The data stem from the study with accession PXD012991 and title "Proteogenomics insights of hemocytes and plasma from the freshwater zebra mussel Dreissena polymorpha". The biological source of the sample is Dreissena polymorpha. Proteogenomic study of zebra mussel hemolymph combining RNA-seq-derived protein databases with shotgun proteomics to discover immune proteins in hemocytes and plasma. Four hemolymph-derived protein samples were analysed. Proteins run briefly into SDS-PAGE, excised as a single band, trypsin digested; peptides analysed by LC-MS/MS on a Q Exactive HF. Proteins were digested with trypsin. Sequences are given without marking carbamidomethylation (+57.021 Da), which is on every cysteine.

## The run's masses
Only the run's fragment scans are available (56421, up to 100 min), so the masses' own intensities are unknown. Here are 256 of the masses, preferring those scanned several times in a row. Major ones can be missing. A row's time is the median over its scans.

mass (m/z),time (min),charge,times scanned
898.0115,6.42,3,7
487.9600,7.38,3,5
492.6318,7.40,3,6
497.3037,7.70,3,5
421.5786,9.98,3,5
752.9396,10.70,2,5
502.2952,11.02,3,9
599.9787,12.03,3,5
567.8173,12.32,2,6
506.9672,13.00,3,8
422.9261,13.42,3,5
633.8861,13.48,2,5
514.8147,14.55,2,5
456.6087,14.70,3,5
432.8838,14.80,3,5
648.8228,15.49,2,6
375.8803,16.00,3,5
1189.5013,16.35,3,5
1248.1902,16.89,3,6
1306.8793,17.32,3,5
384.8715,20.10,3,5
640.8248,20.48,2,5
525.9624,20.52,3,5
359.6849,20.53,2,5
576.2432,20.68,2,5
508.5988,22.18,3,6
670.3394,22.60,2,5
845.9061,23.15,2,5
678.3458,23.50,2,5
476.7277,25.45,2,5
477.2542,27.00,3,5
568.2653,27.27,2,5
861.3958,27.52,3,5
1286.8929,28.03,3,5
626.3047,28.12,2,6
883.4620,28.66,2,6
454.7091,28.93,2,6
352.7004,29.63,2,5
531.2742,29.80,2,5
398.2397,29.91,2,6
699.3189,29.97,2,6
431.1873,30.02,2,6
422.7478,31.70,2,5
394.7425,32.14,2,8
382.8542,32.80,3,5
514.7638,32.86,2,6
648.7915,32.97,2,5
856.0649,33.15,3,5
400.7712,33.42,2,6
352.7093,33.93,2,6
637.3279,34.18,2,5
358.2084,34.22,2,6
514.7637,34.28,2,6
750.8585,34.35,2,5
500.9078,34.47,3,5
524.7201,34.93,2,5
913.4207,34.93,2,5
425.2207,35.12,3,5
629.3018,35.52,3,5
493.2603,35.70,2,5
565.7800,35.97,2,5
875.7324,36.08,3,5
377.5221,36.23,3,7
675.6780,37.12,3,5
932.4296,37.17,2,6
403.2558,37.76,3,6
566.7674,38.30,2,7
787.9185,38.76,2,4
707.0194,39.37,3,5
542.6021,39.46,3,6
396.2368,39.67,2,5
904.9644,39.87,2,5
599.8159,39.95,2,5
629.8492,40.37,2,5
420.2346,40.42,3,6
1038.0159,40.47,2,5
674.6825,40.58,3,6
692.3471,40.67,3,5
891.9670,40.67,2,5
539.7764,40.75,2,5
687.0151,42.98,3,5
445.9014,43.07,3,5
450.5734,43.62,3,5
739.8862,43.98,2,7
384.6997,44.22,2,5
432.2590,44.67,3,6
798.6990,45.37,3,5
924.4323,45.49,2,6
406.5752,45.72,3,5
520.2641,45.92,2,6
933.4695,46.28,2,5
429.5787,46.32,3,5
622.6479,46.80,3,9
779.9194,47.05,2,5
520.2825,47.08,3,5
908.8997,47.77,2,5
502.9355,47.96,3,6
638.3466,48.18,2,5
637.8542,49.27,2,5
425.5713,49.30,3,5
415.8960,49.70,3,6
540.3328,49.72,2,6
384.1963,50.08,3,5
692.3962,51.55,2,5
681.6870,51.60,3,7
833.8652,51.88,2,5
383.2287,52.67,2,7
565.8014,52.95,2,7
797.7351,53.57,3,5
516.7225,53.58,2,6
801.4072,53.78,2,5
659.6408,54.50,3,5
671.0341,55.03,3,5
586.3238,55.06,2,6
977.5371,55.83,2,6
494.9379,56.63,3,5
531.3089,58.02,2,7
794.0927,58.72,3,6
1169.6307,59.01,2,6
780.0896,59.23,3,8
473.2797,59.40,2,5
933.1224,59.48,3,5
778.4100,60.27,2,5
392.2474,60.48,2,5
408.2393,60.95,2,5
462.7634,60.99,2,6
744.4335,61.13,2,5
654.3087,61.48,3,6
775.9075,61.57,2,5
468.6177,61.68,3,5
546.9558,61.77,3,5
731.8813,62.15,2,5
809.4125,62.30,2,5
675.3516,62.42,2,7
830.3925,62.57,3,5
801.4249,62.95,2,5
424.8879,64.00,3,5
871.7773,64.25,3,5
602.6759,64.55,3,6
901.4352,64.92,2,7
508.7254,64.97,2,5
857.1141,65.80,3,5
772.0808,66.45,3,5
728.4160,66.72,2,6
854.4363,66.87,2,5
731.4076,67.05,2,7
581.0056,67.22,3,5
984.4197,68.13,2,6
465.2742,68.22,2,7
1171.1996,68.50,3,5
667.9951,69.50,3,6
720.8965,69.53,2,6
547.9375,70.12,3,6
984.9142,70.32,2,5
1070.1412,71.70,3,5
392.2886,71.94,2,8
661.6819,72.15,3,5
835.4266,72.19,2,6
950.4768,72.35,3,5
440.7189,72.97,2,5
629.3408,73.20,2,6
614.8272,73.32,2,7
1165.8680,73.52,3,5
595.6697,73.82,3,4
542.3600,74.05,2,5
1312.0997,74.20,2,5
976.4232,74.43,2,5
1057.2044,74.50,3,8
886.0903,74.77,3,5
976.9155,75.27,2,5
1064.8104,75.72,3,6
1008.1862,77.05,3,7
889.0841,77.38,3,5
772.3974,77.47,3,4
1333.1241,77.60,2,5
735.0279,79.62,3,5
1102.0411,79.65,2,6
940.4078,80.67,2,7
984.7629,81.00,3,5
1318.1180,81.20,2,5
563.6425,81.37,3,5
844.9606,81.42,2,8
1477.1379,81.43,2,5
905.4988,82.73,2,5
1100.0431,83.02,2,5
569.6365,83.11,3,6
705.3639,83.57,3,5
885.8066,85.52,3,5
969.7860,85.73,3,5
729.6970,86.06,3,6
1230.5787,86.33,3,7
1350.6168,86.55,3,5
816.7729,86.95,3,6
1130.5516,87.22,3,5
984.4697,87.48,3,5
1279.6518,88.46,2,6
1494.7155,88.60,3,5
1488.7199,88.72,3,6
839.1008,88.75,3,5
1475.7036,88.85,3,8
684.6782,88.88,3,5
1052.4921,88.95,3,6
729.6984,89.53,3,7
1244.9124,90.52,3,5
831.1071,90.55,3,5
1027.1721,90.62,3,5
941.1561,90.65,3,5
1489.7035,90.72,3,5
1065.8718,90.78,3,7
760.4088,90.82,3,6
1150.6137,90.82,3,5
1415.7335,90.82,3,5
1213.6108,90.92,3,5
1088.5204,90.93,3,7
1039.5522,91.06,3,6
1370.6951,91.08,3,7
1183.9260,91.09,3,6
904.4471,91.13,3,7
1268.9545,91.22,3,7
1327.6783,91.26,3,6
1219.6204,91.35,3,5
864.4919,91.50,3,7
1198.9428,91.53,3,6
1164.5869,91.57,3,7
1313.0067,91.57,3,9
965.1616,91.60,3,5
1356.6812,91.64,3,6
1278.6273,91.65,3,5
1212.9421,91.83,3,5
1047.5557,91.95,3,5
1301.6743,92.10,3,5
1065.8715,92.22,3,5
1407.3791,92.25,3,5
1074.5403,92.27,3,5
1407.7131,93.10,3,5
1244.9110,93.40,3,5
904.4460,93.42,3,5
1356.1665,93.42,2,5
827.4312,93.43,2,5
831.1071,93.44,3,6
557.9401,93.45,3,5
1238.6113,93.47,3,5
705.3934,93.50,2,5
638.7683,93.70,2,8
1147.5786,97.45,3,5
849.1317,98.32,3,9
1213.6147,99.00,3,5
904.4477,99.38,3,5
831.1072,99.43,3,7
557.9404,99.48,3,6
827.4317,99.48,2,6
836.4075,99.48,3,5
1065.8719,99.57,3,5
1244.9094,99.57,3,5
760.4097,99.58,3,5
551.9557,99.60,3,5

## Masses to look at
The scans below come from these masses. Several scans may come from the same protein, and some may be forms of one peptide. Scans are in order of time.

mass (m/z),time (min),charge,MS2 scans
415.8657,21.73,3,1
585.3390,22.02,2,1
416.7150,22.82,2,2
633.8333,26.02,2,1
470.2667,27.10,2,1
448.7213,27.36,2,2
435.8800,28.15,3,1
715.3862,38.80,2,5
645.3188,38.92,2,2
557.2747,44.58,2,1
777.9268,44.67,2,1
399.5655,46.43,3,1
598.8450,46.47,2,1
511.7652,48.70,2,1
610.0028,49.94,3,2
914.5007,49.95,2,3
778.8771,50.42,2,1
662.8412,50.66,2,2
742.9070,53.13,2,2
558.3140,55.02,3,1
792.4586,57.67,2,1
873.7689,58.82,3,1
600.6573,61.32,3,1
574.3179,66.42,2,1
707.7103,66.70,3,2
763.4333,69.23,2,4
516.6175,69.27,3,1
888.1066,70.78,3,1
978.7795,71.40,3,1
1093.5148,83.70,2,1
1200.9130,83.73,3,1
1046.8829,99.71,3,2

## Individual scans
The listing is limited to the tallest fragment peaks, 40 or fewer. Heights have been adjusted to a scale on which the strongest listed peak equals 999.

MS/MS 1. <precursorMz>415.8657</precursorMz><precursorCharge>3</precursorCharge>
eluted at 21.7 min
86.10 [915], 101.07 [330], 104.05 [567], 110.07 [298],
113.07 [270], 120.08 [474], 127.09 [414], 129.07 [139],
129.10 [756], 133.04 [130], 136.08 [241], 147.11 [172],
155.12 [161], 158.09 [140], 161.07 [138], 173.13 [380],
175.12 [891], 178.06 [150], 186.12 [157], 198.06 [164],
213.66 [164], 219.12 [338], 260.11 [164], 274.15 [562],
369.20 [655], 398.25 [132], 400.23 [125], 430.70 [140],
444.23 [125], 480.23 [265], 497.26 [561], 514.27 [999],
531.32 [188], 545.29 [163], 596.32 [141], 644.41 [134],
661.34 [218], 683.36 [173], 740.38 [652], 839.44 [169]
Proposed peptide: AGMM[Oxidation]VGSVQGHR (0.90); alternatively AGM[Oxidation]MVGSVQGHR (0.10)
These differ only in where the modification sits.
Protein: Cornifelin (DPMN_054668, A0A9D4CQT2)
Identified fragments (best match): a2 (101.07) | immonium M (104.05) | immonium H (110.07) | b2 (129.07) | y1-NH3 (158.09) | y1 (175.12) | b3 (260.11) | y3 (369.20) | y4-NH3 (480.23) | y4 (497.26) | y5 (596.32) | y6 (683.36) | y7 (740.38) | y8 (839.44)

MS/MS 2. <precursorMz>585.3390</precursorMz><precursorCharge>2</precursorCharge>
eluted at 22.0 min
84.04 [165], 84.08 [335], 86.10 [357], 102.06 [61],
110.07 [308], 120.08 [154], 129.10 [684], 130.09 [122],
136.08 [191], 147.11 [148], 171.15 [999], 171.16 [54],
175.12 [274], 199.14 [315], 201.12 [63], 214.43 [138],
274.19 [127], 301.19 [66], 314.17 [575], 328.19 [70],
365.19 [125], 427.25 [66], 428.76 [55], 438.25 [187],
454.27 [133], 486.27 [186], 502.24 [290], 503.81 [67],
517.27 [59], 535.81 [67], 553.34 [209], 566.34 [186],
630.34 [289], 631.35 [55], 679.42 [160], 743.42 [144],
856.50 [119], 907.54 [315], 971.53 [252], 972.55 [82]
Proposed peptide: VVDLIKHM[Oxidation]AK (0.99)
Protein: Glyceraldehyde-3-phosphate dehydrogenase (DPMN_123012, A0A9D4GTI0)
Identified fragments: immonium K-NH3 (84.08) | immonium L/I (86.10) | immonium H (110.07) | y1-H2O (129.10) | y1-NH3 (130.09) | y1 (147.11) | a2 (171.15) | b2 (199.14) | y2-NH3 (201.12) | y3-CH4SO (301.19) | b3 (314.17) | VDL internal (328.19) | y3 (365.19) | b4 (427.25) | y7++ (428.76) | y4-CH4SO (438.25) | y8-CH4SO++ (454.27) | y8++ (486.27) | y4 (502.24) | y9-CH4SO++ (503.81) | y9++ (535.81) | precursor-CH4SO++ (553.34) | y5-CH4SO (566.34) | y5 (630.34) | y6-CH4SO (679.42) | y6 (743.42) | y7 (856.50) | y8-CH4SO (907.54) | y8 (971.53)

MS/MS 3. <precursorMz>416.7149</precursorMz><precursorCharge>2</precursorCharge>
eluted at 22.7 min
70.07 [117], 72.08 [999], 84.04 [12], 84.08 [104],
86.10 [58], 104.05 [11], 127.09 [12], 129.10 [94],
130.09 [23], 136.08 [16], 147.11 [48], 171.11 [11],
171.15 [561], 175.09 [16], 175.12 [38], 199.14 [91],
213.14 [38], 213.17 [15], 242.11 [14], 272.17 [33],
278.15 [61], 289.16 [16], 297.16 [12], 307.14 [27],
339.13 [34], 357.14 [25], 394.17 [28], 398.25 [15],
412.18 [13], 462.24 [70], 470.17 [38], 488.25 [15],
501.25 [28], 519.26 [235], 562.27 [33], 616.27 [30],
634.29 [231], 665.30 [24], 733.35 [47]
Proposed peptide: VVDGPSMK (0.99)
Protein: Glyceraldehyde-3-phosphate dehydrogenase (DPMN_123012, A0A9D4GTI0)
Identified fragments: immonium P (70.07) | immonium V (72.08) | immonium K-NH3 (84.08) | immonium M (104.05) | y1-H2O (129.10) | y1-NH3 (130.09) | y1 (147.11) | a2 (171.15) | b2 (199.14) | GPS internal (242.11) | y2 (278.15) | DGPS internal (357.14) | y4 (462.24) | y5-H2O (501.25) | y5 (519.26) | y6-H2O (616.27) | y6 (634.29) | y7 (733.35)

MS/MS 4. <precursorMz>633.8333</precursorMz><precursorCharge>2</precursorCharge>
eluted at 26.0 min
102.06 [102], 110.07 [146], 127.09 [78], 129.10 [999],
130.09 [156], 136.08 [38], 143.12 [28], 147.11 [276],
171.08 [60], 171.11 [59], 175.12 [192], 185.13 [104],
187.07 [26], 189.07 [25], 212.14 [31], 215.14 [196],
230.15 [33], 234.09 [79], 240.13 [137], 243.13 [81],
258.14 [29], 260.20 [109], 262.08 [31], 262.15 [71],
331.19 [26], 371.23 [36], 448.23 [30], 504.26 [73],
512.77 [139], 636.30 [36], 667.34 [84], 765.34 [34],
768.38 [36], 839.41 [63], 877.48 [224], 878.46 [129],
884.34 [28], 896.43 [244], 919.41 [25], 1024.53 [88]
Proposed peptide: LEKGATYDEIK (0.99)
Protein: Glyceraldehyde-3-phosphate dehydrogenase (DPMN_123012, A0A9D4GTI0)
Identified fragments: immonium E (102.06) | y1-H2O (129.10) | y1-NH3 (130.09) | immonium Y (136.08) | y1 (147.11) | a2 (215.14) | b2 (243.13) | y2 (260.20) | b3 (371.23) | y4 (504.26) | y9++ (512.77) | y5 (667.34) | y6 (768.38) | y7 (839.41) | y8 (896.43) | y9 (1024.53)

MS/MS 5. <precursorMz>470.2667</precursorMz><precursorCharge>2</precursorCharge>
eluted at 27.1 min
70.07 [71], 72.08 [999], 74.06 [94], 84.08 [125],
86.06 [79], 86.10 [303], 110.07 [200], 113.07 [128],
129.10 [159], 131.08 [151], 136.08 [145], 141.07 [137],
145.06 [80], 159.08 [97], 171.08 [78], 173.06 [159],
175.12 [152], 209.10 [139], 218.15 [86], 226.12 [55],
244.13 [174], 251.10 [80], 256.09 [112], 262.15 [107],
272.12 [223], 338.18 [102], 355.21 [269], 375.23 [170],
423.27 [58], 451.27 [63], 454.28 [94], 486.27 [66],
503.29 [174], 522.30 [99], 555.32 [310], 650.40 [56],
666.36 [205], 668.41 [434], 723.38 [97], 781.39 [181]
Proposed peptide: DGVLTVHAK (0.99)
Protein: SHSP domain-containing protein (DPMN_089062, A0A9D4KV85)
Identified fragments: immonium V (72.08) | immonium T (74.06) | immonium K-NH3 (84.08) | immonium L/I (86.10) | immonium H (110.07) | y1-H2O (129.10) | a2 (145.06) | b2 (173.06) | HA internal (209.10) | y2 (218.15) | a3 (244.13) | b3 (272.12) | y3-NH3 (338.18) | y3 (355.21) | y7-H2O++ (375.23) | LTVH internal (451.27) | y4 (454.28) | y5 (555.32) | y6-H2O (650.40) | y6 (668.41)

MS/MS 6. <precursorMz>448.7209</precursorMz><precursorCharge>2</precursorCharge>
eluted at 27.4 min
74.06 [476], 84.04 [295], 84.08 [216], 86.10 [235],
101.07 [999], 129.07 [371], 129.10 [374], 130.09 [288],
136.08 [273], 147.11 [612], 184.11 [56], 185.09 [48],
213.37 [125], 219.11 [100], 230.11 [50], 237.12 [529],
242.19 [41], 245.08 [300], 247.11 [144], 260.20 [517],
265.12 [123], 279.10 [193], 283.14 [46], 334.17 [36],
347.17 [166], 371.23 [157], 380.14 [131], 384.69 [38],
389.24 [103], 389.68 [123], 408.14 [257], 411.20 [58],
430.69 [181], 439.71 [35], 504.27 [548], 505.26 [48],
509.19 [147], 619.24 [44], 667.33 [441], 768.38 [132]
Against scan 4, the neutral mass is about 370.22 Da lighter. Shared peaks include that scan's y1, y2, y4, y5 and y6.
Proposed peptide: GATYDEIK (0.99)
Protein: Glyceraldehyde-3-phosphate dehydrogenase (DPMN_123012, A0A9D4GTI0)
Identified fragments: immonium T (74.06) | immonium E-H2O (84.04) | immonium K-NH3 (84.08) | immonium L/I (86.10) | a2 (101.07) | b2 (129.07) | y1-H2O (129.10) | y1-NH3 (130.09) | immonium Y (136.08) | y1 (147.11) | b3 (230.11) | TY-CO internal (237.12) | y2-H2O (242.19) | DE internal (245.08) | TY-H2O internal (247.11) | y2 (260.20) | TY internal (265.12) | YD internal (279.10) | y5++ (334.17) | y3-H2O (371.23) | TYD internal (380.14) | y6++ (384.69) | y3 (389.24) | YDE internal (408.14) | y7-H2O++ (411.20) | precursor-H2O++ (439.71) | y4 (504.27) | TYDE internal (509.19) | b6-H2O (619.24) | y5 (667.33) | y6 (768.38)

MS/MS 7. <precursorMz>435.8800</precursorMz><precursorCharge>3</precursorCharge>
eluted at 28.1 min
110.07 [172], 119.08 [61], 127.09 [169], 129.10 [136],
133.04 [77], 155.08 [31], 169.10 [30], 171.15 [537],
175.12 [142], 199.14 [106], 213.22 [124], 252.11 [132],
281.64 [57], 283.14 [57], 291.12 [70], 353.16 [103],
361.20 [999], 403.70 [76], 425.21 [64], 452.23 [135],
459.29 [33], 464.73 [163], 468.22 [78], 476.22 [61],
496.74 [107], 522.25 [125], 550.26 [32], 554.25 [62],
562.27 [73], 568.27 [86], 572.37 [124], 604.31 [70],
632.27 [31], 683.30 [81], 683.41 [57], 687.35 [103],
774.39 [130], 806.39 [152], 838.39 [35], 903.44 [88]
Proposed peptide: VVDGPSM[Oxidation]KDWR (0.99)
Protein: Glyceraldehyde-3-phosphate dehydrogenase (DPMN_123012, A0A9D4GTI0)
Identified fragments: GP-CO internal (127.09) | GP internal (155.08) | a2 (171.15) | y1 (175.12) | b2 (199.14) | y2 (361.20) | y8-CH4SO++ (464.73) | y7++ (468.22) | y3 (476.22) | y8++ (496.74) | y9-CH4SO++ (522.25) | y9++ (554.25) | y6-CH4SO (774.39) | y6 (838.39)

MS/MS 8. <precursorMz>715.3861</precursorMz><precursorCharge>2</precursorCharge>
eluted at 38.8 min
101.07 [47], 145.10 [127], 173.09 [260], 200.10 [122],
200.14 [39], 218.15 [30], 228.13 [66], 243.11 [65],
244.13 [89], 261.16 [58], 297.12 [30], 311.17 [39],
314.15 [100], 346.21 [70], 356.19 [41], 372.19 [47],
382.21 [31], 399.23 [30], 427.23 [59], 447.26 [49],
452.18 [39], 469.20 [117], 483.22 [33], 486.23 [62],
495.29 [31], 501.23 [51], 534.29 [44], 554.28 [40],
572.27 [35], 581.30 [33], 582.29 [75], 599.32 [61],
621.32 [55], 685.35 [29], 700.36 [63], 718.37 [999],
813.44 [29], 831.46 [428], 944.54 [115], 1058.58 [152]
Proposed peptide: TAAQNIIPSSTGAAK (0.99)
Protein: Glyceraldehyde-3-phosphate dehydrogenase (DPMN_123012, A0A9D4GTI0)
Identified fragments: immonium Q (101.07) | a2 (145.10) | b2 (173.09) | AQ internal (200.10) | y2-H2O (200.14) | y2 (218.15) | NI internal (228.13) | QN internal (243.11) | b3 (244.13) | AQN internal (314.15) | y4 (346.21) | QNI internal (356.19) | b4 (372.19) | AQNI internal (427.23) | y5 (447.26) | b5-NH3 (469.20) | b5 (486.23) | PSSTGA internal (501.23) | y6 (534.29) | b6-H2O (581.30) | b6-NH3 (582.29) | b6 (599.32) | y7 (621.32) | y8-H2O (700.36) | y8 (718.37) | y9-H2O (813.44) | y9 (831.46) | y10 (944.54) | y11 (1058.58)

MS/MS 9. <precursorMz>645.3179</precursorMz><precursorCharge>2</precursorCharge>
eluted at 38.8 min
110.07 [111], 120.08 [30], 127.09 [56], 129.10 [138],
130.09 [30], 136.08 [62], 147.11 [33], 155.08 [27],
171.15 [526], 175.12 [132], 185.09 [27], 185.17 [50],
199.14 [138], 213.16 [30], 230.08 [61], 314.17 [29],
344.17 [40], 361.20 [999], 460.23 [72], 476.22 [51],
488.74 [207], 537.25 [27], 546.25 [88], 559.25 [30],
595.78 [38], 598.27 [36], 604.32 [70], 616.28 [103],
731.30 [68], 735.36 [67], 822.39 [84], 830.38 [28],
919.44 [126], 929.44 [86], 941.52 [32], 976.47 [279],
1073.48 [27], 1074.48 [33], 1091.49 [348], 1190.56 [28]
Against scan 7, this peptide measures about 16.00 Da lighter. The peaks in common include scan 7's b2, y1, y2 and y3. Shifted by that mass, divided by the ion's charge: scan 7's y6 to 822.39, y7++ to 460.23, y8++ to 488.74, y9++ to 546.25.
Proposed peptide: VVDGPSMKDWR (0.99)
Protein: Glyceraldehyde-3-phosphate dehydrogenase (DPMN_123012, A0A9D4GTI0)
Identified fragments: GP-CO internal (127.09) | GP internal (155.08) | a2 (171.15) | y1 (175.12) | PS internal (185.09) | b2 (199.14) | b3 (314.17) | y2-NH3 (344.17) | y2 (361.20) | y7++ (460.23) | y3 (476.22) | y8++ (488.74) | y9++ (546.25) | PSMKD internal (559.25) | y10++ (595.78) | y4 (604.32) | y5 (735.36) | y6 (822.39) | y7 (919.44) | b9 (929.44) | y8 (976.47) | y9-H2O (1073.48) | y9-H2O isotope (1074.48) | y9 (1091.49) | y10 (1190.56)

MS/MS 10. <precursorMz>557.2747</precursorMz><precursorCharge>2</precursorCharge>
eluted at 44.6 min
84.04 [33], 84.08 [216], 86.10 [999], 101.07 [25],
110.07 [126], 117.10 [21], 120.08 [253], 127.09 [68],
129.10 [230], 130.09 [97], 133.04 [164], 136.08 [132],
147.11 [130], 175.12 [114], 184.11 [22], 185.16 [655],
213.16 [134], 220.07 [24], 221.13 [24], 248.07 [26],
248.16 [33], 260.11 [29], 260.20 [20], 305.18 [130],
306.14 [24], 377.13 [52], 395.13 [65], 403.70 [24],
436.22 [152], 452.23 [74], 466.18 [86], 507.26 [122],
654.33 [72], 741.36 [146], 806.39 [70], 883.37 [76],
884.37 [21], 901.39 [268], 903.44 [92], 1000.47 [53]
Proposed peptide: IVCSFAMGTK (0.99)
Protein: Acetyl-CoA hydrolase (DPMN_118906, A0A9D4JRH9)
Identified fragments: immonium K-NH3 (84.08) | immonium L/I (86.10) | immonium F (120.08) | y1-H2O (129.10) | y1-NH3 (130.09) | immonium C(cam) (133.04) | y1 (147.11) | a2 (185.16) | b2 (213.16) | CS-CO internal (220.07) | CS internal (248.07) | y2 (248.16) | VC internal (260.11) | y3 (305.18) | SFA internal (306.14) | y4 (436.22) | CSFA internal (466.18) | y5 (507.26) | y6 (654.33) | y7 (741.36) | y8-H2O (883.37) | y8-NH3 (884.37) | y8 (901.39) | y9 (1000.47)

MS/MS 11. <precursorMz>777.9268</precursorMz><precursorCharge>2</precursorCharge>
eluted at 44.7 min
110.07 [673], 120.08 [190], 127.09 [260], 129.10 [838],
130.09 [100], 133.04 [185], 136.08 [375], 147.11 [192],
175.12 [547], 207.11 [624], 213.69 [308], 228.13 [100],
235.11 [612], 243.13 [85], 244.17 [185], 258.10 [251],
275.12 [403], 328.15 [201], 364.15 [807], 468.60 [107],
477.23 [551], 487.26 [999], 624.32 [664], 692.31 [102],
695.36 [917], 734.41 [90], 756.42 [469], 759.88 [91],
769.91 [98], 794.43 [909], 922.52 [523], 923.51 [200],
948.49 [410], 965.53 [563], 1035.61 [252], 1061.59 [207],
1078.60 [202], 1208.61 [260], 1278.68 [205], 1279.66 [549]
Proposed peptide: AYELIK[Carbamyl]VAHPSQR (0.90)
Protein: Acetyl-CoA hydrolase (DPMN_118906, A0A9D4JRH9)
Identified fragments: immonium H (110.07) | immonium Y (136.08) | y1 (175.12) | a2 (207.11) | b2 (235.11) | EL internal (243.13) | b3 (364.15) | b4 (477.23) | y4 (487.26) | y5 (624.32) | y6 (695.36) | y7 (794.43) | y8-NH3 (948.49) | y8 (965.53) | y9-NH3 (1061.59) | y9 (1078.60)

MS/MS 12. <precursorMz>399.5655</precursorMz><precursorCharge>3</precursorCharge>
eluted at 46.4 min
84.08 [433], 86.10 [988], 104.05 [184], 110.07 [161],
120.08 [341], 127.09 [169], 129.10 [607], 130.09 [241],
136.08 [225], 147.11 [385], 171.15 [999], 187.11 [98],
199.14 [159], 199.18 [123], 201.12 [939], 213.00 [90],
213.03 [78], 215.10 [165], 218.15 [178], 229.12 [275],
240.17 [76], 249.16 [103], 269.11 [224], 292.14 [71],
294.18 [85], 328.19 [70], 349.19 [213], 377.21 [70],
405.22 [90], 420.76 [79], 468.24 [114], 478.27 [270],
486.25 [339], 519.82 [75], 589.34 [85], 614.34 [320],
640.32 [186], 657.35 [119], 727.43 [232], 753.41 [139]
Proposed peptide: no reliable match

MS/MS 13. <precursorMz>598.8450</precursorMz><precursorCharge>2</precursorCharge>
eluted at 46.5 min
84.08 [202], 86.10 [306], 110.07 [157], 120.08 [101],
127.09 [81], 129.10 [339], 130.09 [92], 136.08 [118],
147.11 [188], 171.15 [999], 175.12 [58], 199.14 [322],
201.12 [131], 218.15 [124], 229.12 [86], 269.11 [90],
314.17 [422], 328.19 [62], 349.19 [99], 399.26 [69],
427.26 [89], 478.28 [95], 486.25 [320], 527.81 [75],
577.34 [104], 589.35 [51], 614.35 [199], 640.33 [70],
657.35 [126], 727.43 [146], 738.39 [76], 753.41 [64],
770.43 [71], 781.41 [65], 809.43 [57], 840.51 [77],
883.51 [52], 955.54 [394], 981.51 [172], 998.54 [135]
Against scan 2, the neutral mass is about 27.01 Da heavier. The peaks in common include that scan's b2, b3, b4 and y1. Shifted by that mass: scan 2's y5 to 657.35, y6 to 770.43, y7 to 883.51, y8 to 998.54.
Proposed peptide: VVDLIK[Carbamyl]HMAK (0.90)
Protein: Glyceraldehyde-3-phosphate dehydrogenase (DPMN_123012, A0A9D4GTI0)
Identified fragments: immonium K-NH3 (84.08) | immonium L/I (86.10) | immonium H (110.07) | y1-H2O (129.10) | y1-NH3 (130.09) | y1 (147.11) | a2 (171.15) | b2 (199.14) | y2-NH3 (201.12) | y2 (218.15) | DL internal (229.12) | HM internal (269.11) | b3 (314.17) | VDL internal (328.19) | y3 (349.19) | a4 (399.26) | b4 (427.26) | y4 (486.25) | y5-NH3 (640.33) | y5 (657.35) | y6-NH3 (753.41) | y6 (770.43) | y7 (883.51) | y8-NH3 (981.51) | y8 (998.54)

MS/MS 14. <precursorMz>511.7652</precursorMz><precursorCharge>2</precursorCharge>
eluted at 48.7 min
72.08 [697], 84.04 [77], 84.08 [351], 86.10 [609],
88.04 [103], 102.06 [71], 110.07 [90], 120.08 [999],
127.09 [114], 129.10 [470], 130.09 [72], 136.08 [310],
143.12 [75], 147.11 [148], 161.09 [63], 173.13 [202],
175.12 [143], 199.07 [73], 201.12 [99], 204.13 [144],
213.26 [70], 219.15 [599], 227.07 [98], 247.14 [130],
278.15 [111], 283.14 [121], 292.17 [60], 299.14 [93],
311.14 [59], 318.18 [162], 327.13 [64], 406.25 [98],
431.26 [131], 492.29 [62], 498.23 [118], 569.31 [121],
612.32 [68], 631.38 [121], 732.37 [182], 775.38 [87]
Proposed peptide: not identified

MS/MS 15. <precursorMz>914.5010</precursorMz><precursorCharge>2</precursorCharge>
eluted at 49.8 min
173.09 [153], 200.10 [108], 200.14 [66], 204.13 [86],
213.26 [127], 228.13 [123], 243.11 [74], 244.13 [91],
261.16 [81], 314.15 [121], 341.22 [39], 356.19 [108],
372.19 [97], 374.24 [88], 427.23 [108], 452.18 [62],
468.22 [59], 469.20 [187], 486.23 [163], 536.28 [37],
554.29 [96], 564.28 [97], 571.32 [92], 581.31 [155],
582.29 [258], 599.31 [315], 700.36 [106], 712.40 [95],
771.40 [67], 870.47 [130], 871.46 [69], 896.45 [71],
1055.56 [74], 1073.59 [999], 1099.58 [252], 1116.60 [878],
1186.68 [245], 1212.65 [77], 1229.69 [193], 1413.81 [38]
Proposed peptide: TAAQNIIPSSTGAAK[Carbamyl]AVGK (0.40); alternatively another sequence or form (0.60)
Protein: Glyceraldehyde-3-phosphate dehydrogenase (DPMN_123012, A0A9D4GTI0), if the peptide is right
Identified fragments: b2 (173.09) | AQ internal (200.10) | NI-CO internal (200.14) | y2 (204.13) | NI internal (228.13) | QN internal (243.11) | b3 (244.13) | AQN internal (314.15) | NII internal (341.22) | QNI internal (356.19) | b4 (372.19) | y4 (374.24) | AQNI internal (427.23) | b5-H2O (468.22) | b5-NH3 (469.20) | b5 (486.23) | a6 (571.32) | b6-H2O (581.31) | b6-NH3 (582.29) | b6 (599.31) | b7 (712.40) | y12-NH3 (1099.58) | y12 (1116.60) | y13-NH3 (1212.65) | y13 (1229.69)

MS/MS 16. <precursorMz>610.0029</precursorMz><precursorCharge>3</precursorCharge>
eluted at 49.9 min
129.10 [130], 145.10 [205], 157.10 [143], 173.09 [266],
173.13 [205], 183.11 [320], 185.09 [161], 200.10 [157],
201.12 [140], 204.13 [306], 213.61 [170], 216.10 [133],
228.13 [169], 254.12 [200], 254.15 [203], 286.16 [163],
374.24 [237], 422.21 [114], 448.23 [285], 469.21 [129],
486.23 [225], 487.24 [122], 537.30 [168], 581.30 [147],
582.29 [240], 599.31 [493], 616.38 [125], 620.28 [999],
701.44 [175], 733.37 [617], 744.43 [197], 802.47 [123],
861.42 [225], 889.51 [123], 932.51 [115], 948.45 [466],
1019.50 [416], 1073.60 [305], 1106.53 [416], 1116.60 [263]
Compared with scan 8, this peptide measures about 398.23 Da heavier. Shared peaks include that scan's b2, b5 and b6. Moved by the same mass: scan 8's y2 to 616.38 (y6 here), y4 to 744.43 (y8 here), y6 to 932.51 (y10 here), y8 to 1116.60 (y12 here).
Proposed peptide: TAAQNIIPSSTGAAK[Carbamyl]AVGK (0.90)
Protein: Glyceraldehyde-3-phosphate dehydrogenase (DPMN_123012, A0A9D4GTI0)
Identified fragments: y1-H2O (129.10) | a2 (145.10) | b2 (173.09) | GAA internal (200.10) | y2 (204.13) | AVG internal (228.13) | y4 (374.24) | b5-NH3 (469.21) | b5 (486.23) | b6-H2O (581.30) | b6-NH3 (582.29) | b6 (599.31) | y6 (616.38) | y8 (744.43) | y10 (932.51) | y12 (1116.60)

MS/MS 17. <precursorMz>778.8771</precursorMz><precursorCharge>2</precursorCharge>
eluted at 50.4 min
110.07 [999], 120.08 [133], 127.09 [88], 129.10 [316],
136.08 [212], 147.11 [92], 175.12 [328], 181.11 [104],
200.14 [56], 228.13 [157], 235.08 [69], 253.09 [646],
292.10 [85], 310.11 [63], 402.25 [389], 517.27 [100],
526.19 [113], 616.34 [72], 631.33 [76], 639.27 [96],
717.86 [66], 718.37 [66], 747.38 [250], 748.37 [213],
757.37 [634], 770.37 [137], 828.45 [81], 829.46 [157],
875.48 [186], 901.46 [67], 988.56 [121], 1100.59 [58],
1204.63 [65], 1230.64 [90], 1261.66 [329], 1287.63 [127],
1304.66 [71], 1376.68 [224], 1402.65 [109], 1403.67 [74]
Proposed peptide: no reliable match

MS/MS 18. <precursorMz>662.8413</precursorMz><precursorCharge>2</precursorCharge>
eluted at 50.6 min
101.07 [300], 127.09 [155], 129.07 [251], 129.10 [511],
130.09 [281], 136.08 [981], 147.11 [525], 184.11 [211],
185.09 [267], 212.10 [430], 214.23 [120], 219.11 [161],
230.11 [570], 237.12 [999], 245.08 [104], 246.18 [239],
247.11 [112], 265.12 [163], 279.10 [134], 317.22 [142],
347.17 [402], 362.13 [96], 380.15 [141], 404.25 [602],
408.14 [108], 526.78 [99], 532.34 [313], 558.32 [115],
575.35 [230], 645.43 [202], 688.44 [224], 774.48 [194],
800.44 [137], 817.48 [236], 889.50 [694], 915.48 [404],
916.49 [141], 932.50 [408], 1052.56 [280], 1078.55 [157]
Relative to scan 6, the neutral mass is about 428.24 Da heavier. Recurring here: that scan's b2, b3 and y1. Moved by the same mass: scan 6's y2 to 688.44 (y6 here), y3 to 817.48 (y7 here), y4 to 932.50 (y8 here).
Proposed peptide: GATYDEIK[Carbamyl]SAVK (0.90)
Protein: Glyceraldehyde-3-phosphate dehydrogenase (DPMN_123012, A0A9D4GTI0)
Identified fragments: a2 (101.07) | b2 (129.07) | y1-H2O (129.10) | y1-NH3 (130.09) | immonium Y (136.08) | y1 (147.11) | b3-H2O (212.10) | b3 (230.11) | TY-CO internal (237.12) | DE internal (245.08) | y2 (246.18) | TY-H2O internal (247.11) | TY internal (265.12) | YD internal (279.10) | y3 (317.22) | TYD-H2O internal (362.13) | TYD internal (380.15) | y4 (404.25) | YDE internal (408.14) | y5-NH3 (558.32) | y5 (575.35) | y6 (688.44) | y7 (817.48) | y8-NH3 (915.48) | y8 (932.50) | y9-NH3 (1078.55)

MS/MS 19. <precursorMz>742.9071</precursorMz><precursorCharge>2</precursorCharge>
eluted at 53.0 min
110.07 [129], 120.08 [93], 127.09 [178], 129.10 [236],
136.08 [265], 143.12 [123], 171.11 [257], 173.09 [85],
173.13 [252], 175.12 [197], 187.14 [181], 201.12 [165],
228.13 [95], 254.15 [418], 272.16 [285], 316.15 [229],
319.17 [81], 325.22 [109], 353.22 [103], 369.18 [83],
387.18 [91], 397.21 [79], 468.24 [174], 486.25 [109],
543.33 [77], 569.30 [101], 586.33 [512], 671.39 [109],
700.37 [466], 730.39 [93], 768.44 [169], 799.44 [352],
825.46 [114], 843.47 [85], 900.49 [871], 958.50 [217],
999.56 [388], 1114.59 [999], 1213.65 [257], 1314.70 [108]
Proposed peptide: VATVDVTVNPGLSGR (0.99)
Protein: Thioredoxin domain-containing protein (DPMN_071794, A0A9D4BW16)
Identified fragments: a2 (143.12) | b2 (171.11) | AT internal (173.09) | TV-CO internal (173.13) | y1 (175.12) | TV internal (201.12) | b3-H2O (254.15) | b3 (272.16) | TVD internal (316.15) | y3 (319.17) | b4-H2O (353.22) | b5-H2O (468.24) | b5 (486.25) | y6-NH3 (569.30) | y6 (586.33) | y7 (700.37) | y8 (799.44) | y9 (900.49) | y10 (999.56) | y11 (1114.59) | y12 (1213.65) | y13 (1314.70)

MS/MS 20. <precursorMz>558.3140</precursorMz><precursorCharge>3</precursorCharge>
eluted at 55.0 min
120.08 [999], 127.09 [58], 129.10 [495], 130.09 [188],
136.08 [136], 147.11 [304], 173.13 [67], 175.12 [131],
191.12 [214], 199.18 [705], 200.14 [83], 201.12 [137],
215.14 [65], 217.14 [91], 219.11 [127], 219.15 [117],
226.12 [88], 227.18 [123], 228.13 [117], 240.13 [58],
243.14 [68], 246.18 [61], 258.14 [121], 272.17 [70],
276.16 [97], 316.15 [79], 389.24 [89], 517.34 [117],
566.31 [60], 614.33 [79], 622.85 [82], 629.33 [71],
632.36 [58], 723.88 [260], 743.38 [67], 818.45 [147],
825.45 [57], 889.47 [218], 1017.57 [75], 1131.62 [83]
Proposed peptide: LISDINKAWDKLEK (0.99)
Protein: Uncharacterized protein (DPMN_099625, A0A9D4LFZ0)
Identified fragments: y1-H2O (129.10) | y1-NH3 (130.09) | y1 (147.11) | IS-CO internal (173.13) | a2 (199.18) | KA internal (200.14) | IS internal (201.12) | b2 (227.18) | IN internal (228.13) | NK internal (243.14) | y2-H2O (258.14) | y2 (276.16) | ISD internal (316.15) | y3 (389.24) | y4 (517.34) | y9++ (566.31) | y10-NH3++ (614.33) | y10++ (622.85) | y5 (632.36) | y12++ (723.88) | y6 (818.45) | y7 (889.47) | y8 (1017.57) | y9 (1131.62)

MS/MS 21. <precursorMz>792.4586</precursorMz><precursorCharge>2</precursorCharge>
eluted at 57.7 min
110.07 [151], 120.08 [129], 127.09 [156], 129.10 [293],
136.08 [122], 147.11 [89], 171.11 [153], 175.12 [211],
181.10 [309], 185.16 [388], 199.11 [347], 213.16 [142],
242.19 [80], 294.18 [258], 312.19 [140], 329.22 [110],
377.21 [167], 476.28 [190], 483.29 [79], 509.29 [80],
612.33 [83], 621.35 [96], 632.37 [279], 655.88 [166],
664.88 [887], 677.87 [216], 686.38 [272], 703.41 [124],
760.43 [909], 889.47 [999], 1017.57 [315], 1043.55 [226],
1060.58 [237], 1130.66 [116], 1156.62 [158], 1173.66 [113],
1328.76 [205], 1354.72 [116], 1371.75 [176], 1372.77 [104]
Proposed peptide: IVPTLK[Carbamyl]EGAGVVTTR (0.55); alternatively [Carbamyl]-IVPTLKEGAGVVTTR (0.15); alternatively another sequence or form (0.30)
These differ only in where the modification sits.
Protein: Acetyl-CoA hydrolase (DPMN_118906, A0A9D4JRH9), if the peptide is right
Identified fragments (best match): PT-CO internal (171.11) | y1 (175.12) | PT-H2O internal (181.10) | a2 (185.16) | PT internal (199.11) | b2 (213.16) | PTL-H2O internal (294.18) | PTL internal (312.19) | y3 (377.21) | y4 (476.28) | PTLK[Carbamyl] internal (483.29) | PTLK[Carbamyl]E internal (612.33) | y6 (632.37) | y13-NH3++ (677.87) | y13++ (686.38) | y7 (703.41) | y8 (760.43) | y9 (889.47) | y10-NH3 (1043.55) | y10 (1060.58) | y11-NH3 (1156.62) | y11 (1173.66) | y13-NH3 (1354.72) | y13 (1371.75)

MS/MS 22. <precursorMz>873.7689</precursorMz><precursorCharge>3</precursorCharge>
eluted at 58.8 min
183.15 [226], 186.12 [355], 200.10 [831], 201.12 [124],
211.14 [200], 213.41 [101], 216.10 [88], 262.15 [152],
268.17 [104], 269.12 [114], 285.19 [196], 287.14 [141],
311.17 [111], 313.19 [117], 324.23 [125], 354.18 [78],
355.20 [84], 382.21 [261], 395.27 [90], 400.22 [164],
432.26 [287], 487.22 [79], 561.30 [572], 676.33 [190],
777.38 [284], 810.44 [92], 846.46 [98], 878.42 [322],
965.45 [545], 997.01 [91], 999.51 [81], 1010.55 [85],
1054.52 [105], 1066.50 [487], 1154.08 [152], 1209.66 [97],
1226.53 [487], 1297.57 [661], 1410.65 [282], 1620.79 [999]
Proposed peptide: GAALSLDGEGKPIIACTSTTDEGISR (0.99)
Protein: Acetyl-CoA hydrolase (DPMN_118906, A0A9D4JRH9)
Identified fragments: PI-CO internal (183.15) | GK internal (186.12) | b3 (200.10) | LS internal (201.12) | PI internal (211.14) | y2 (262.15) | a4 (285.19) | b4 (313.19) | PII internal (324.23) | b5-H2O (382.21) | PIIA internal (395.27) | b5 (400.22) | y4 (432.26) | y5 (561.30) | y6 (676.33) | y7 (777.38) | y8 (878.42) | y9 (965.45) | b11 (999.51) | y10 (1066.50) | y11 (1226.53) | y12 (1297.57) | y13 (1410.65) | y15 (1620.79)

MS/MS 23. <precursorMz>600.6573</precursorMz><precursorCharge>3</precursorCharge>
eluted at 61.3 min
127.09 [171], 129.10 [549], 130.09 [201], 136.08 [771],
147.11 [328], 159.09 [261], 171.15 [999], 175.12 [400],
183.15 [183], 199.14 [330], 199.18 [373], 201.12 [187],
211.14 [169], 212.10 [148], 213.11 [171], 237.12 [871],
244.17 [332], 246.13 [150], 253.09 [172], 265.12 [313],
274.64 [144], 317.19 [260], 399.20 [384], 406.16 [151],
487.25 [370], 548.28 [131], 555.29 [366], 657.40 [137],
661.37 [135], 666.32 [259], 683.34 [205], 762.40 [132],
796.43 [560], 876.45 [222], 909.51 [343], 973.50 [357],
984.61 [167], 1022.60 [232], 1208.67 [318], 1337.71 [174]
Proposed peptide: VVTYEGELLLQGVHDK (0.99)
Protein: Costars domain-containing protein (DPMN_127654, A0A9D4GY55)
Identified fragments: y1-H2O (129.10) | y1-NH3 (130.09) | immonium Y (136.08) | y1 (147.11) | a2 (171.15) | b2 (199.14) | VT internal (201.12) | TY-CO internal (237.12) | HD internal (253.09) | TY internal (265.12) | y3 (399.20) | y5 (555.29) | y6-NH3 (666.32) | y6 (683.34) | y7 (796.43) | y8 (909.51) | y9 (1022.60) | y11 (1208.67) | y12 (1337.71)

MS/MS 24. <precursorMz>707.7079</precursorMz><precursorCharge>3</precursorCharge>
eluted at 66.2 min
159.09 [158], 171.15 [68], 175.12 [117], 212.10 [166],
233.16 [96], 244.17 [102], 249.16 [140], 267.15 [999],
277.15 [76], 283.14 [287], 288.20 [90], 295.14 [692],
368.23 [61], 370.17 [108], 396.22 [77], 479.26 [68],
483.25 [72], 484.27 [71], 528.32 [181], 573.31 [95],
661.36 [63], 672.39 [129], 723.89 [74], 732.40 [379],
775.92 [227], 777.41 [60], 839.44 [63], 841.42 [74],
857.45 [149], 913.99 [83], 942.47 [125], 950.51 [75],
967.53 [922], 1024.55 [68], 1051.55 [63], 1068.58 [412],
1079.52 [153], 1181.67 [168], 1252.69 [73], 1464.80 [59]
Proposed peptide: FFIYSPNALTPQVDRQPK (0.99)
Protein: Acetyl-CoA hydrolase (DPMN_118906, A0A9D4JRH9)
Identified fragments: PN internal (212.10) | y2 (244.17) | IY-CO internal (249.16) | a2 (267.15) | IY internal (277.15) | PNA internal (283.14) | b2 (295.14) | SPNA internal (370.17) | PNAL internal (396.22) | y8++ (484.27) | y4 (528.32) | y13-NH3++ (723.89) | y13++ (732.40) | y14++ (775.92) | y15++ (857.45) | y16++ (913.99) | y8-NH3 (950.51) | y8 (967.53) | y9-NH3 (1051.55) | y9 (1068.58) | y10 (1181.67) | y11 (1252.69)

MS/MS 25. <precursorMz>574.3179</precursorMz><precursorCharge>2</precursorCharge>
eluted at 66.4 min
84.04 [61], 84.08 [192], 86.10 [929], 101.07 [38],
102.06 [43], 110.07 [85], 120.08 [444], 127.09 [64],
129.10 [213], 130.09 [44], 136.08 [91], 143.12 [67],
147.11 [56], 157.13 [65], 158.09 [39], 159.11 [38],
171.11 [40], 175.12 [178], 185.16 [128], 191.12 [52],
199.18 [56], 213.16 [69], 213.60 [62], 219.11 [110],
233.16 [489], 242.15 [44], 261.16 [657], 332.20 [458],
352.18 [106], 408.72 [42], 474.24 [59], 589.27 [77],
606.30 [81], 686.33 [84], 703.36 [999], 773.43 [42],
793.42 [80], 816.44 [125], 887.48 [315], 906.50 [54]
Proposed peptide: LFALPGCTIR (0.99)
Protein: Double-strand-break repair protein rad21 homolog (DPMN_182960, A0A9D4DFV6)
Identified fragments: immonium L/I (86.10) | immonium F (120.08) | y1-NH3 (158.09) | y1 (175.12) | FA-CO internal (191.12) | FA internal (219.11) | a2 (233.16) | b2 (261.16) | b3 (332.20) | y6++ (352.18) | y7++ (408.72) | y5 (606.30) | y6-NH3 (686.33) | y6 (703.36) | y7 (816.44) | y8 (887.48)

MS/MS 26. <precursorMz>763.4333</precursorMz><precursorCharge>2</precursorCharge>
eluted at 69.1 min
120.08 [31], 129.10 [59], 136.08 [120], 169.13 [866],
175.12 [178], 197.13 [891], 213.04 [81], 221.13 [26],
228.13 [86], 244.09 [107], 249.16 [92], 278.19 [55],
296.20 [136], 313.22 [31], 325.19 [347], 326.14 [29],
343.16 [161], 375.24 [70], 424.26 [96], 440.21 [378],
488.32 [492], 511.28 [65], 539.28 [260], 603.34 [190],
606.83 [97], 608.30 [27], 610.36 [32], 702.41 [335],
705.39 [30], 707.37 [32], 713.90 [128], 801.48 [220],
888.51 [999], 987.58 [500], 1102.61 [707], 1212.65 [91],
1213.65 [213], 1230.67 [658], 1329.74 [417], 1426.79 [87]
Proposed peptide: VPVQDVSVVDLTVR (0.99)
Protein: Glyceraldehyde-3-phosphate dehydrogenase (DPMN_123012, A0A9D4GTI0)
Identified fragments: a2 (169.13) | y1 (175.12) | b2 (197.13) | VQ internal (228.13) | QD internal (244.09) | b3-H2O (278.19) | b3 (296.20) | PVQ internal (325.19) | VQD internal (343.16) | y3 (375.24) | b4 (424.26) | PVQD internal (440.21) | y4 (488.32) | b5 (539.28) | y5 (603.34) | y11-H2O++ (606.83) | y6 (702.41) | y13-NH3++ (705.39) | b7-H2O (707.37) | y13++ (713.90) | y7 (801.48) | y8 (888.51) | y9 (987.58) | y10 (1102.61) | y11-H2O (1212.65) | y11-NH3 (1213.65) | y11 (1230.67) | y12 (1329.74) | y13 (1426.79)

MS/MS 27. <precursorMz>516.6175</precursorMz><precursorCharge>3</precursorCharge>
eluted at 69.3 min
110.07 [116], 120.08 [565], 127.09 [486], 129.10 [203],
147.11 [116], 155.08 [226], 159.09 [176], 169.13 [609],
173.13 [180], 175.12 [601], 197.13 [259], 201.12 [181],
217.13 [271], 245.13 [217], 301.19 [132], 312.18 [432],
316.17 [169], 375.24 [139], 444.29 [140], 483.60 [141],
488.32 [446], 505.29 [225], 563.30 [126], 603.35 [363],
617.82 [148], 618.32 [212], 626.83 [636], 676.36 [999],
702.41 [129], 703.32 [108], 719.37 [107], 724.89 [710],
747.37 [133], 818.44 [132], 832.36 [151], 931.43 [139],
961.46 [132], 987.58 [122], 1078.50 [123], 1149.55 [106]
Relative to scan 26, the neutral mass is about 21.98 Da heavier. Shared peaks include scan 26's b2, y1, y3, y4, y5, y6 and y9. Moved by the same mass, divided by the ion's charge: scan 26's y13++ to 724.89.
Proposed peptide: VPVQDVSVVDLTVR + a sodium ion in place of a proton (+21.982 Da) (site open) (0.90)
Protein: Glyceraldehyde-3-phosphate dehydrogenase (DPMN_123012, A0A9D4GTI0)
Identified fragments: a2 (169.13) | TV-CO internal (173.13) | y1 (175.12) | b2 (197.13) | TV internal (201.12) | y3 (375.24) | y13+++ (483.60) | y4 (488.32) | y5 (603.35) | y11-H2O++ (617.82) | y11-NH3++ (618.32) | y11++ (626.83) | y12++ (676.36) | y6 (702.41) | a7 (719.37) | y13++ (724.89) | b7 (747.37) | y9 (987.58)

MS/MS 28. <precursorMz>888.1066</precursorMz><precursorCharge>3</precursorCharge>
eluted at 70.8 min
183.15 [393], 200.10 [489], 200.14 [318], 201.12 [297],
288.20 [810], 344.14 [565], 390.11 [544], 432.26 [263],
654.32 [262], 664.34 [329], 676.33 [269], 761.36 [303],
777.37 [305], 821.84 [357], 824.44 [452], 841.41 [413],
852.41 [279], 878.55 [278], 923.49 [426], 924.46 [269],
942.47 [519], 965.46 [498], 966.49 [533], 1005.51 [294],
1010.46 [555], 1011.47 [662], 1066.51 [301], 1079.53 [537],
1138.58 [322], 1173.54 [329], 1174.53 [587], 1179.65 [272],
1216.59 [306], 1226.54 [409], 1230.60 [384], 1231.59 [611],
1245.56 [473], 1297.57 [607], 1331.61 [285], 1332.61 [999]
Proposed peptide: GAALSLDGEGK[Carbamyl]PIIACTSTTDEGISR (0.35); alternatively another sequence or form (0.65)
Protein: Acetyl-CoA hydrolase (DPMN_118906, A0A9D4JRH9), if the peptide is right
Identified fragments: b3 (200.10) | y4 (432.26) | y6 (676.33) | y7 (777.37) | y9 (965.46) | y10 (1066.51) | y11 (1226.54) | y12 (1297.57)

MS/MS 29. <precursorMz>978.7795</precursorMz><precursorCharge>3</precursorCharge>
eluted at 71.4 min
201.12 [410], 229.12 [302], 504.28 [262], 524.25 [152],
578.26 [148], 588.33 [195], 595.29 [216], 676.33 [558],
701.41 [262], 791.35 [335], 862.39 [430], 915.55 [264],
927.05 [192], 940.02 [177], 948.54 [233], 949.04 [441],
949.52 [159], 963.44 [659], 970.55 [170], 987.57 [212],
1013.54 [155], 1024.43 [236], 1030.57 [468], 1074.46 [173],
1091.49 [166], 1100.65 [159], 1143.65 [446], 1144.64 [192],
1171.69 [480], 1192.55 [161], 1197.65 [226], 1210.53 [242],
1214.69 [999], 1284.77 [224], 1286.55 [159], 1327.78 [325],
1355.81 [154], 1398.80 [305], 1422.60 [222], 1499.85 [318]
Proposed peptide: DLMGPELDKDGDLIDDTQTADGDETVR (0.90)
Protein: Thioredoxin domain-containing protein (DPMN_071794, A0A9D4BW16)
Identified fragments: a2 (201.12) | b2 (229.12) | y4 (504.28) | y6 (676.33) | y7 (791.35) | y8 (862.39) | y9 (963.44) | y10-NH3 (1074.46) | y10 (1091.49) | y11 (1192.55) | b12 (1286.55) | y13 (1422.60)

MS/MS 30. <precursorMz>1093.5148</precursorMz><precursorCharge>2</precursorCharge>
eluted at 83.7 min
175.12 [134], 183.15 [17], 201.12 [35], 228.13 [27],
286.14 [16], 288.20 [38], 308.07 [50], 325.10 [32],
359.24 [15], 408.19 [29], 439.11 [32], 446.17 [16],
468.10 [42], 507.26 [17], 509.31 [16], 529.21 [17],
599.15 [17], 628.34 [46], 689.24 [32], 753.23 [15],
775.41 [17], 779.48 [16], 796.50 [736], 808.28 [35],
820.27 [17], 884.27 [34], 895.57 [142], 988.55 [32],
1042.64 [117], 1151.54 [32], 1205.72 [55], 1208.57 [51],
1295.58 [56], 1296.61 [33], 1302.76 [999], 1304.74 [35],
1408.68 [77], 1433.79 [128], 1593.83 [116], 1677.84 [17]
Proposed peptide: VGECM[Oxidation]CMPYFVPGGLLALR (0.99)
Protein: Cornifelin (DPMN_054668, A0A9D4CQT2)
Identified fragments: y1 (175.12) | GGL internal (228.13) | b3 (286.14) | y2 (288.20) | CM[Oxidation] internal (308.07) | y3 (359.24) | PYF internal (408.19) | M[Oxidation]CM internal (439.11) | b4 (446.17) | CM[Oxidation]C internal (468.10) | PYFV internal (507.26) | PGGLLA internal (509.31) | b5-CH4SO (529.21) | CM[Oxidation]CM internal (599.15) | b6-CH4SO (689.24) | b6 (753.23) | y8-NH3 (779.48) | y8 (796.50) | b7-CH4SO (820.27) | b7 (884.27) | y9 (895.57) | y10 (1042.64) | y12 (1302.76) | y13 (1433.79) | y14 (1593.83)

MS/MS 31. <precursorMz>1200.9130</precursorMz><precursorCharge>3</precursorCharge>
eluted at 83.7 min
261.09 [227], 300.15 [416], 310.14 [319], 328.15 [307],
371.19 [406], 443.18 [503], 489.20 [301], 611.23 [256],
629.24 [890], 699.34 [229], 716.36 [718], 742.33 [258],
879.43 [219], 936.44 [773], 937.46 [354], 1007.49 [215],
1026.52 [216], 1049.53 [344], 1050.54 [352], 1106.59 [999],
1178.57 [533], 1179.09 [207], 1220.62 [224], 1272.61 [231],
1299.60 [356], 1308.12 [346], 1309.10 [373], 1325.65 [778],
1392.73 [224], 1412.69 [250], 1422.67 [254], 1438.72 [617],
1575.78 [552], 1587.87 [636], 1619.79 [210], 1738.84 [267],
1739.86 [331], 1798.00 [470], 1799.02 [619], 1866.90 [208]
Proposed peptide: EIPTEDADIASQYDALQYHLFELGYPETVDR via the M+2 peak (0.90)
Protein: ATP-grasp domain-containing protein (DPMN_007915, A0A9D4MXD5)
Identified fragments: ADI internal (300.15) | PTE-H2O internal (310.14) | PTE internal (328.15) | ADIA internal (371.19) | PTED internal (443.18) | PTEDAD internal (629.24) | y6-NH3 (699.34) | y6 (716.36) | y7 (879.43) | y8 (936.44) | y9 (1049.53) | y9 isotope (1050.54) | y10 (1178.57) | y21++ (1272.61) | y22-NH3++ (1299.60) | y22++ (1308.12) | y11 (1325.65) | y12 (1438.72) | y13 (1575.78) | y14 (1738.84) | y15 (1866.90)

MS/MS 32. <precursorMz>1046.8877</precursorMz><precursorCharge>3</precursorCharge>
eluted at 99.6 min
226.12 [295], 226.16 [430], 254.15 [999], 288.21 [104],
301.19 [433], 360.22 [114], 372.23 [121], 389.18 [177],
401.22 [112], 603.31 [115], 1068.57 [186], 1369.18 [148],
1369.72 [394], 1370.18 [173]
Proposed peptide: unknown

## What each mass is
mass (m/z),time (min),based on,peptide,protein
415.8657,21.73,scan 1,AGMM[Oxidation]VGSVQGHR (site uncertain),Cornifelin (A0A9D4CQT2)
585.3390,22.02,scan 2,VVDLIKHM[Oxidation]AK,Glyceraldehyde-3-phosphate dehydrogenase (A0A9D4GTI0)
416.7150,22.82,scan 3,VVDGPSMK,Glyceraldehyde-3-phosphate dehydrogenase (A0A9D4GTI0)
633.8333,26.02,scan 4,LEKGATYDEIK,Glyceraldehyde-3-phosphate dehydrogenase (A0A9D4GTI0)
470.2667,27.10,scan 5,DGVLTVHAK,SHSP domain-containing protein (A0A9D4KV85)
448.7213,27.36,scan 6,GATYDEIK,Glyceraldehyde-3-phosphate dehydrogenase (A0A9D4GTI0)
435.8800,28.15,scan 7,VVDGPSM[Oxidation]KDWR,Glyceraldehyde-3-phosphate dehydrogenase (A0A9D4GTI0)
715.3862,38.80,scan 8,TAAQNIIPSSTGAAK,Glyceraldehyde-3-phosphate dehydrogenase (A0A9D4GTI0)
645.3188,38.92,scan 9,VVDGPSMKDWR,Glyceraldehyde-3-phosphate dehydrogenase (A0A9D4GTI0)
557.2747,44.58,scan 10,IVCSFAMGTK,Acetyl-CoA hydrolase (A0A9D4JRH9)
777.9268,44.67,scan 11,AYELIK[Carbamyl]VAHPSQR,Acetyl-CoA hydrolase (A0A9D4JRH9)
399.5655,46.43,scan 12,unknown,-
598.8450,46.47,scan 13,VVDLIK[Carbamyl]HMAK,Glyceraldehyde-3-phosphate dehydrogenase (A0A9D4GTI0)
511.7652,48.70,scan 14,unknown,-
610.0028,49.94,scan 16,TAAQNIIPSSTGAAK[Carbamyl]AVGK,Glyceraldehyde-3-phosphate dehydrogenase (A0A9D4GTI0)
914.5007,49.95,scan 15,TAAQNIIPSSTGAAK[Carbamyl]AVGK (only a guess),"Glyceraldehyde-3-phosphate dehydrogenase (A0A9D4GTI0), if the peptide is right"
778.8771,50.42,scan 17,unknown,-
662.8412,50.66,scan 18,GATYDEIK[Carbamyl]SAVK,Glyceraldehyde-3-phosphate dehydrogenase (A0A9D4GTI0)
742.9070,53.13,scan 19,VATVDVTVNPGLSGR,Thioredoxin domain-containing protein (A0A9D4BW16)
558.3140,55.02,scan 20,LISDINKAWDKLEK,Uncharacterized protein (A0A9D4LFZ0)
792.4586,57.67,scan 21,IVPTLK[Carbamyl]EGAGVVTTR (uncertain),"Acetyl-CoA hydrolase (A0A9D4JRH9), if the peptide is right"
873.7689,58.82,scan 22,GAALSLDGEGKPIIACTSTTDEGISR,Acetyl-CoA hydrolase (A0A9D4JRH9)
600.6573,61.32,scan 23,VVTYEGELLLQGVHDK,Costars domain-containing protein (A0A9D4GY55)
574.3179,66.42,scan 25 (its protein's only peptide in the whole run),LFALPGCTIR,Double-strand-break repair protein rad21 homolog (A0A9D4DFV6) (rests on one peptide)
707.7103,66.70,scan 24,FFIYSPNALTPQVDRQPK,Acetyl-CoA hydrolase (A0A9D4JRH9)
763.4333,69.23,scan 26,VPVQDVSVVDLTVR,Glyceraldehyde-3-phosphate dehydrogenase (A0A9D4GTI0)
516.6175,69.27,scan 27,VPVQDVSVVDLTVR with a sodium ion in place of a proton (+21.982 Da); the site is not settled,Glyceraldehyde-3-phosphate dehydrogenase (A0A9D4GTI0)
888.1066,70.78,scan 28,GAALSLDGEGK[Carbamyl]PIIACTSTTDEGISR (only a guess),"Acetyl-CoA hydrolase (A0A9D4JRH9), if the peptide is right"
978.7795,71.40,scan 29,DLMGPELDKDGDLIDDTQTADGDETVR,Thioredoxin domain-containing protein (A0A9D4BW16)
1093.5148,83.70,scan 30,VGECM[Oxidation]CMPYFVPGGLLALR,Cornifelin (A0A9D4CQT2)
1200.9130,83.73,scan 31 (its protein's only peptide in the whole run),EIPTEDADIASQYDALQYHLFELGYPETVDR via the M+2 peak,ATP-grasp domain-containing protein (A0A9D4MXD5) (rests on one peptide)
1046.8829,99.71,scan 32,unknown,-

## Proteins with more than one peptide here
- Scans 1 and 30: 2 peptides of Cornifelin (DPMN_054668, A0A9D4CQT2). These scans cover residues 12-23 and 57-75 of its 115 residues.
- Scans 2, 3, 4, 6, 7, 8, 9, 13, 16, 18, 26 and 27: 9 peptides of Glyceraldehyde-3-phosphate dehydrogenase (DPMN_123012, A0A9D4GTI0). These scans cover residues 187-197, 201-219, 235-263 and 324-333 of its 337 residues. Scan 15 may belong here too.
- Scans 10, 11, 22 and 24: 4 peptides of Acetyl-CoA hydrolase (DPMN_118906, A0A9D4JRH9). These scans cover residues 24-41, 299-308, 377-402 and 441-453 of its 470 residues. Scans 21 and 28 may belong here too.
- Scans 19 and 29: 2 peptides of Thioredoxin domain-containing protein (DPMN_071794, A0A9D4BW16). These scans cover residues 76-90 and 213-239 of its 284 residues.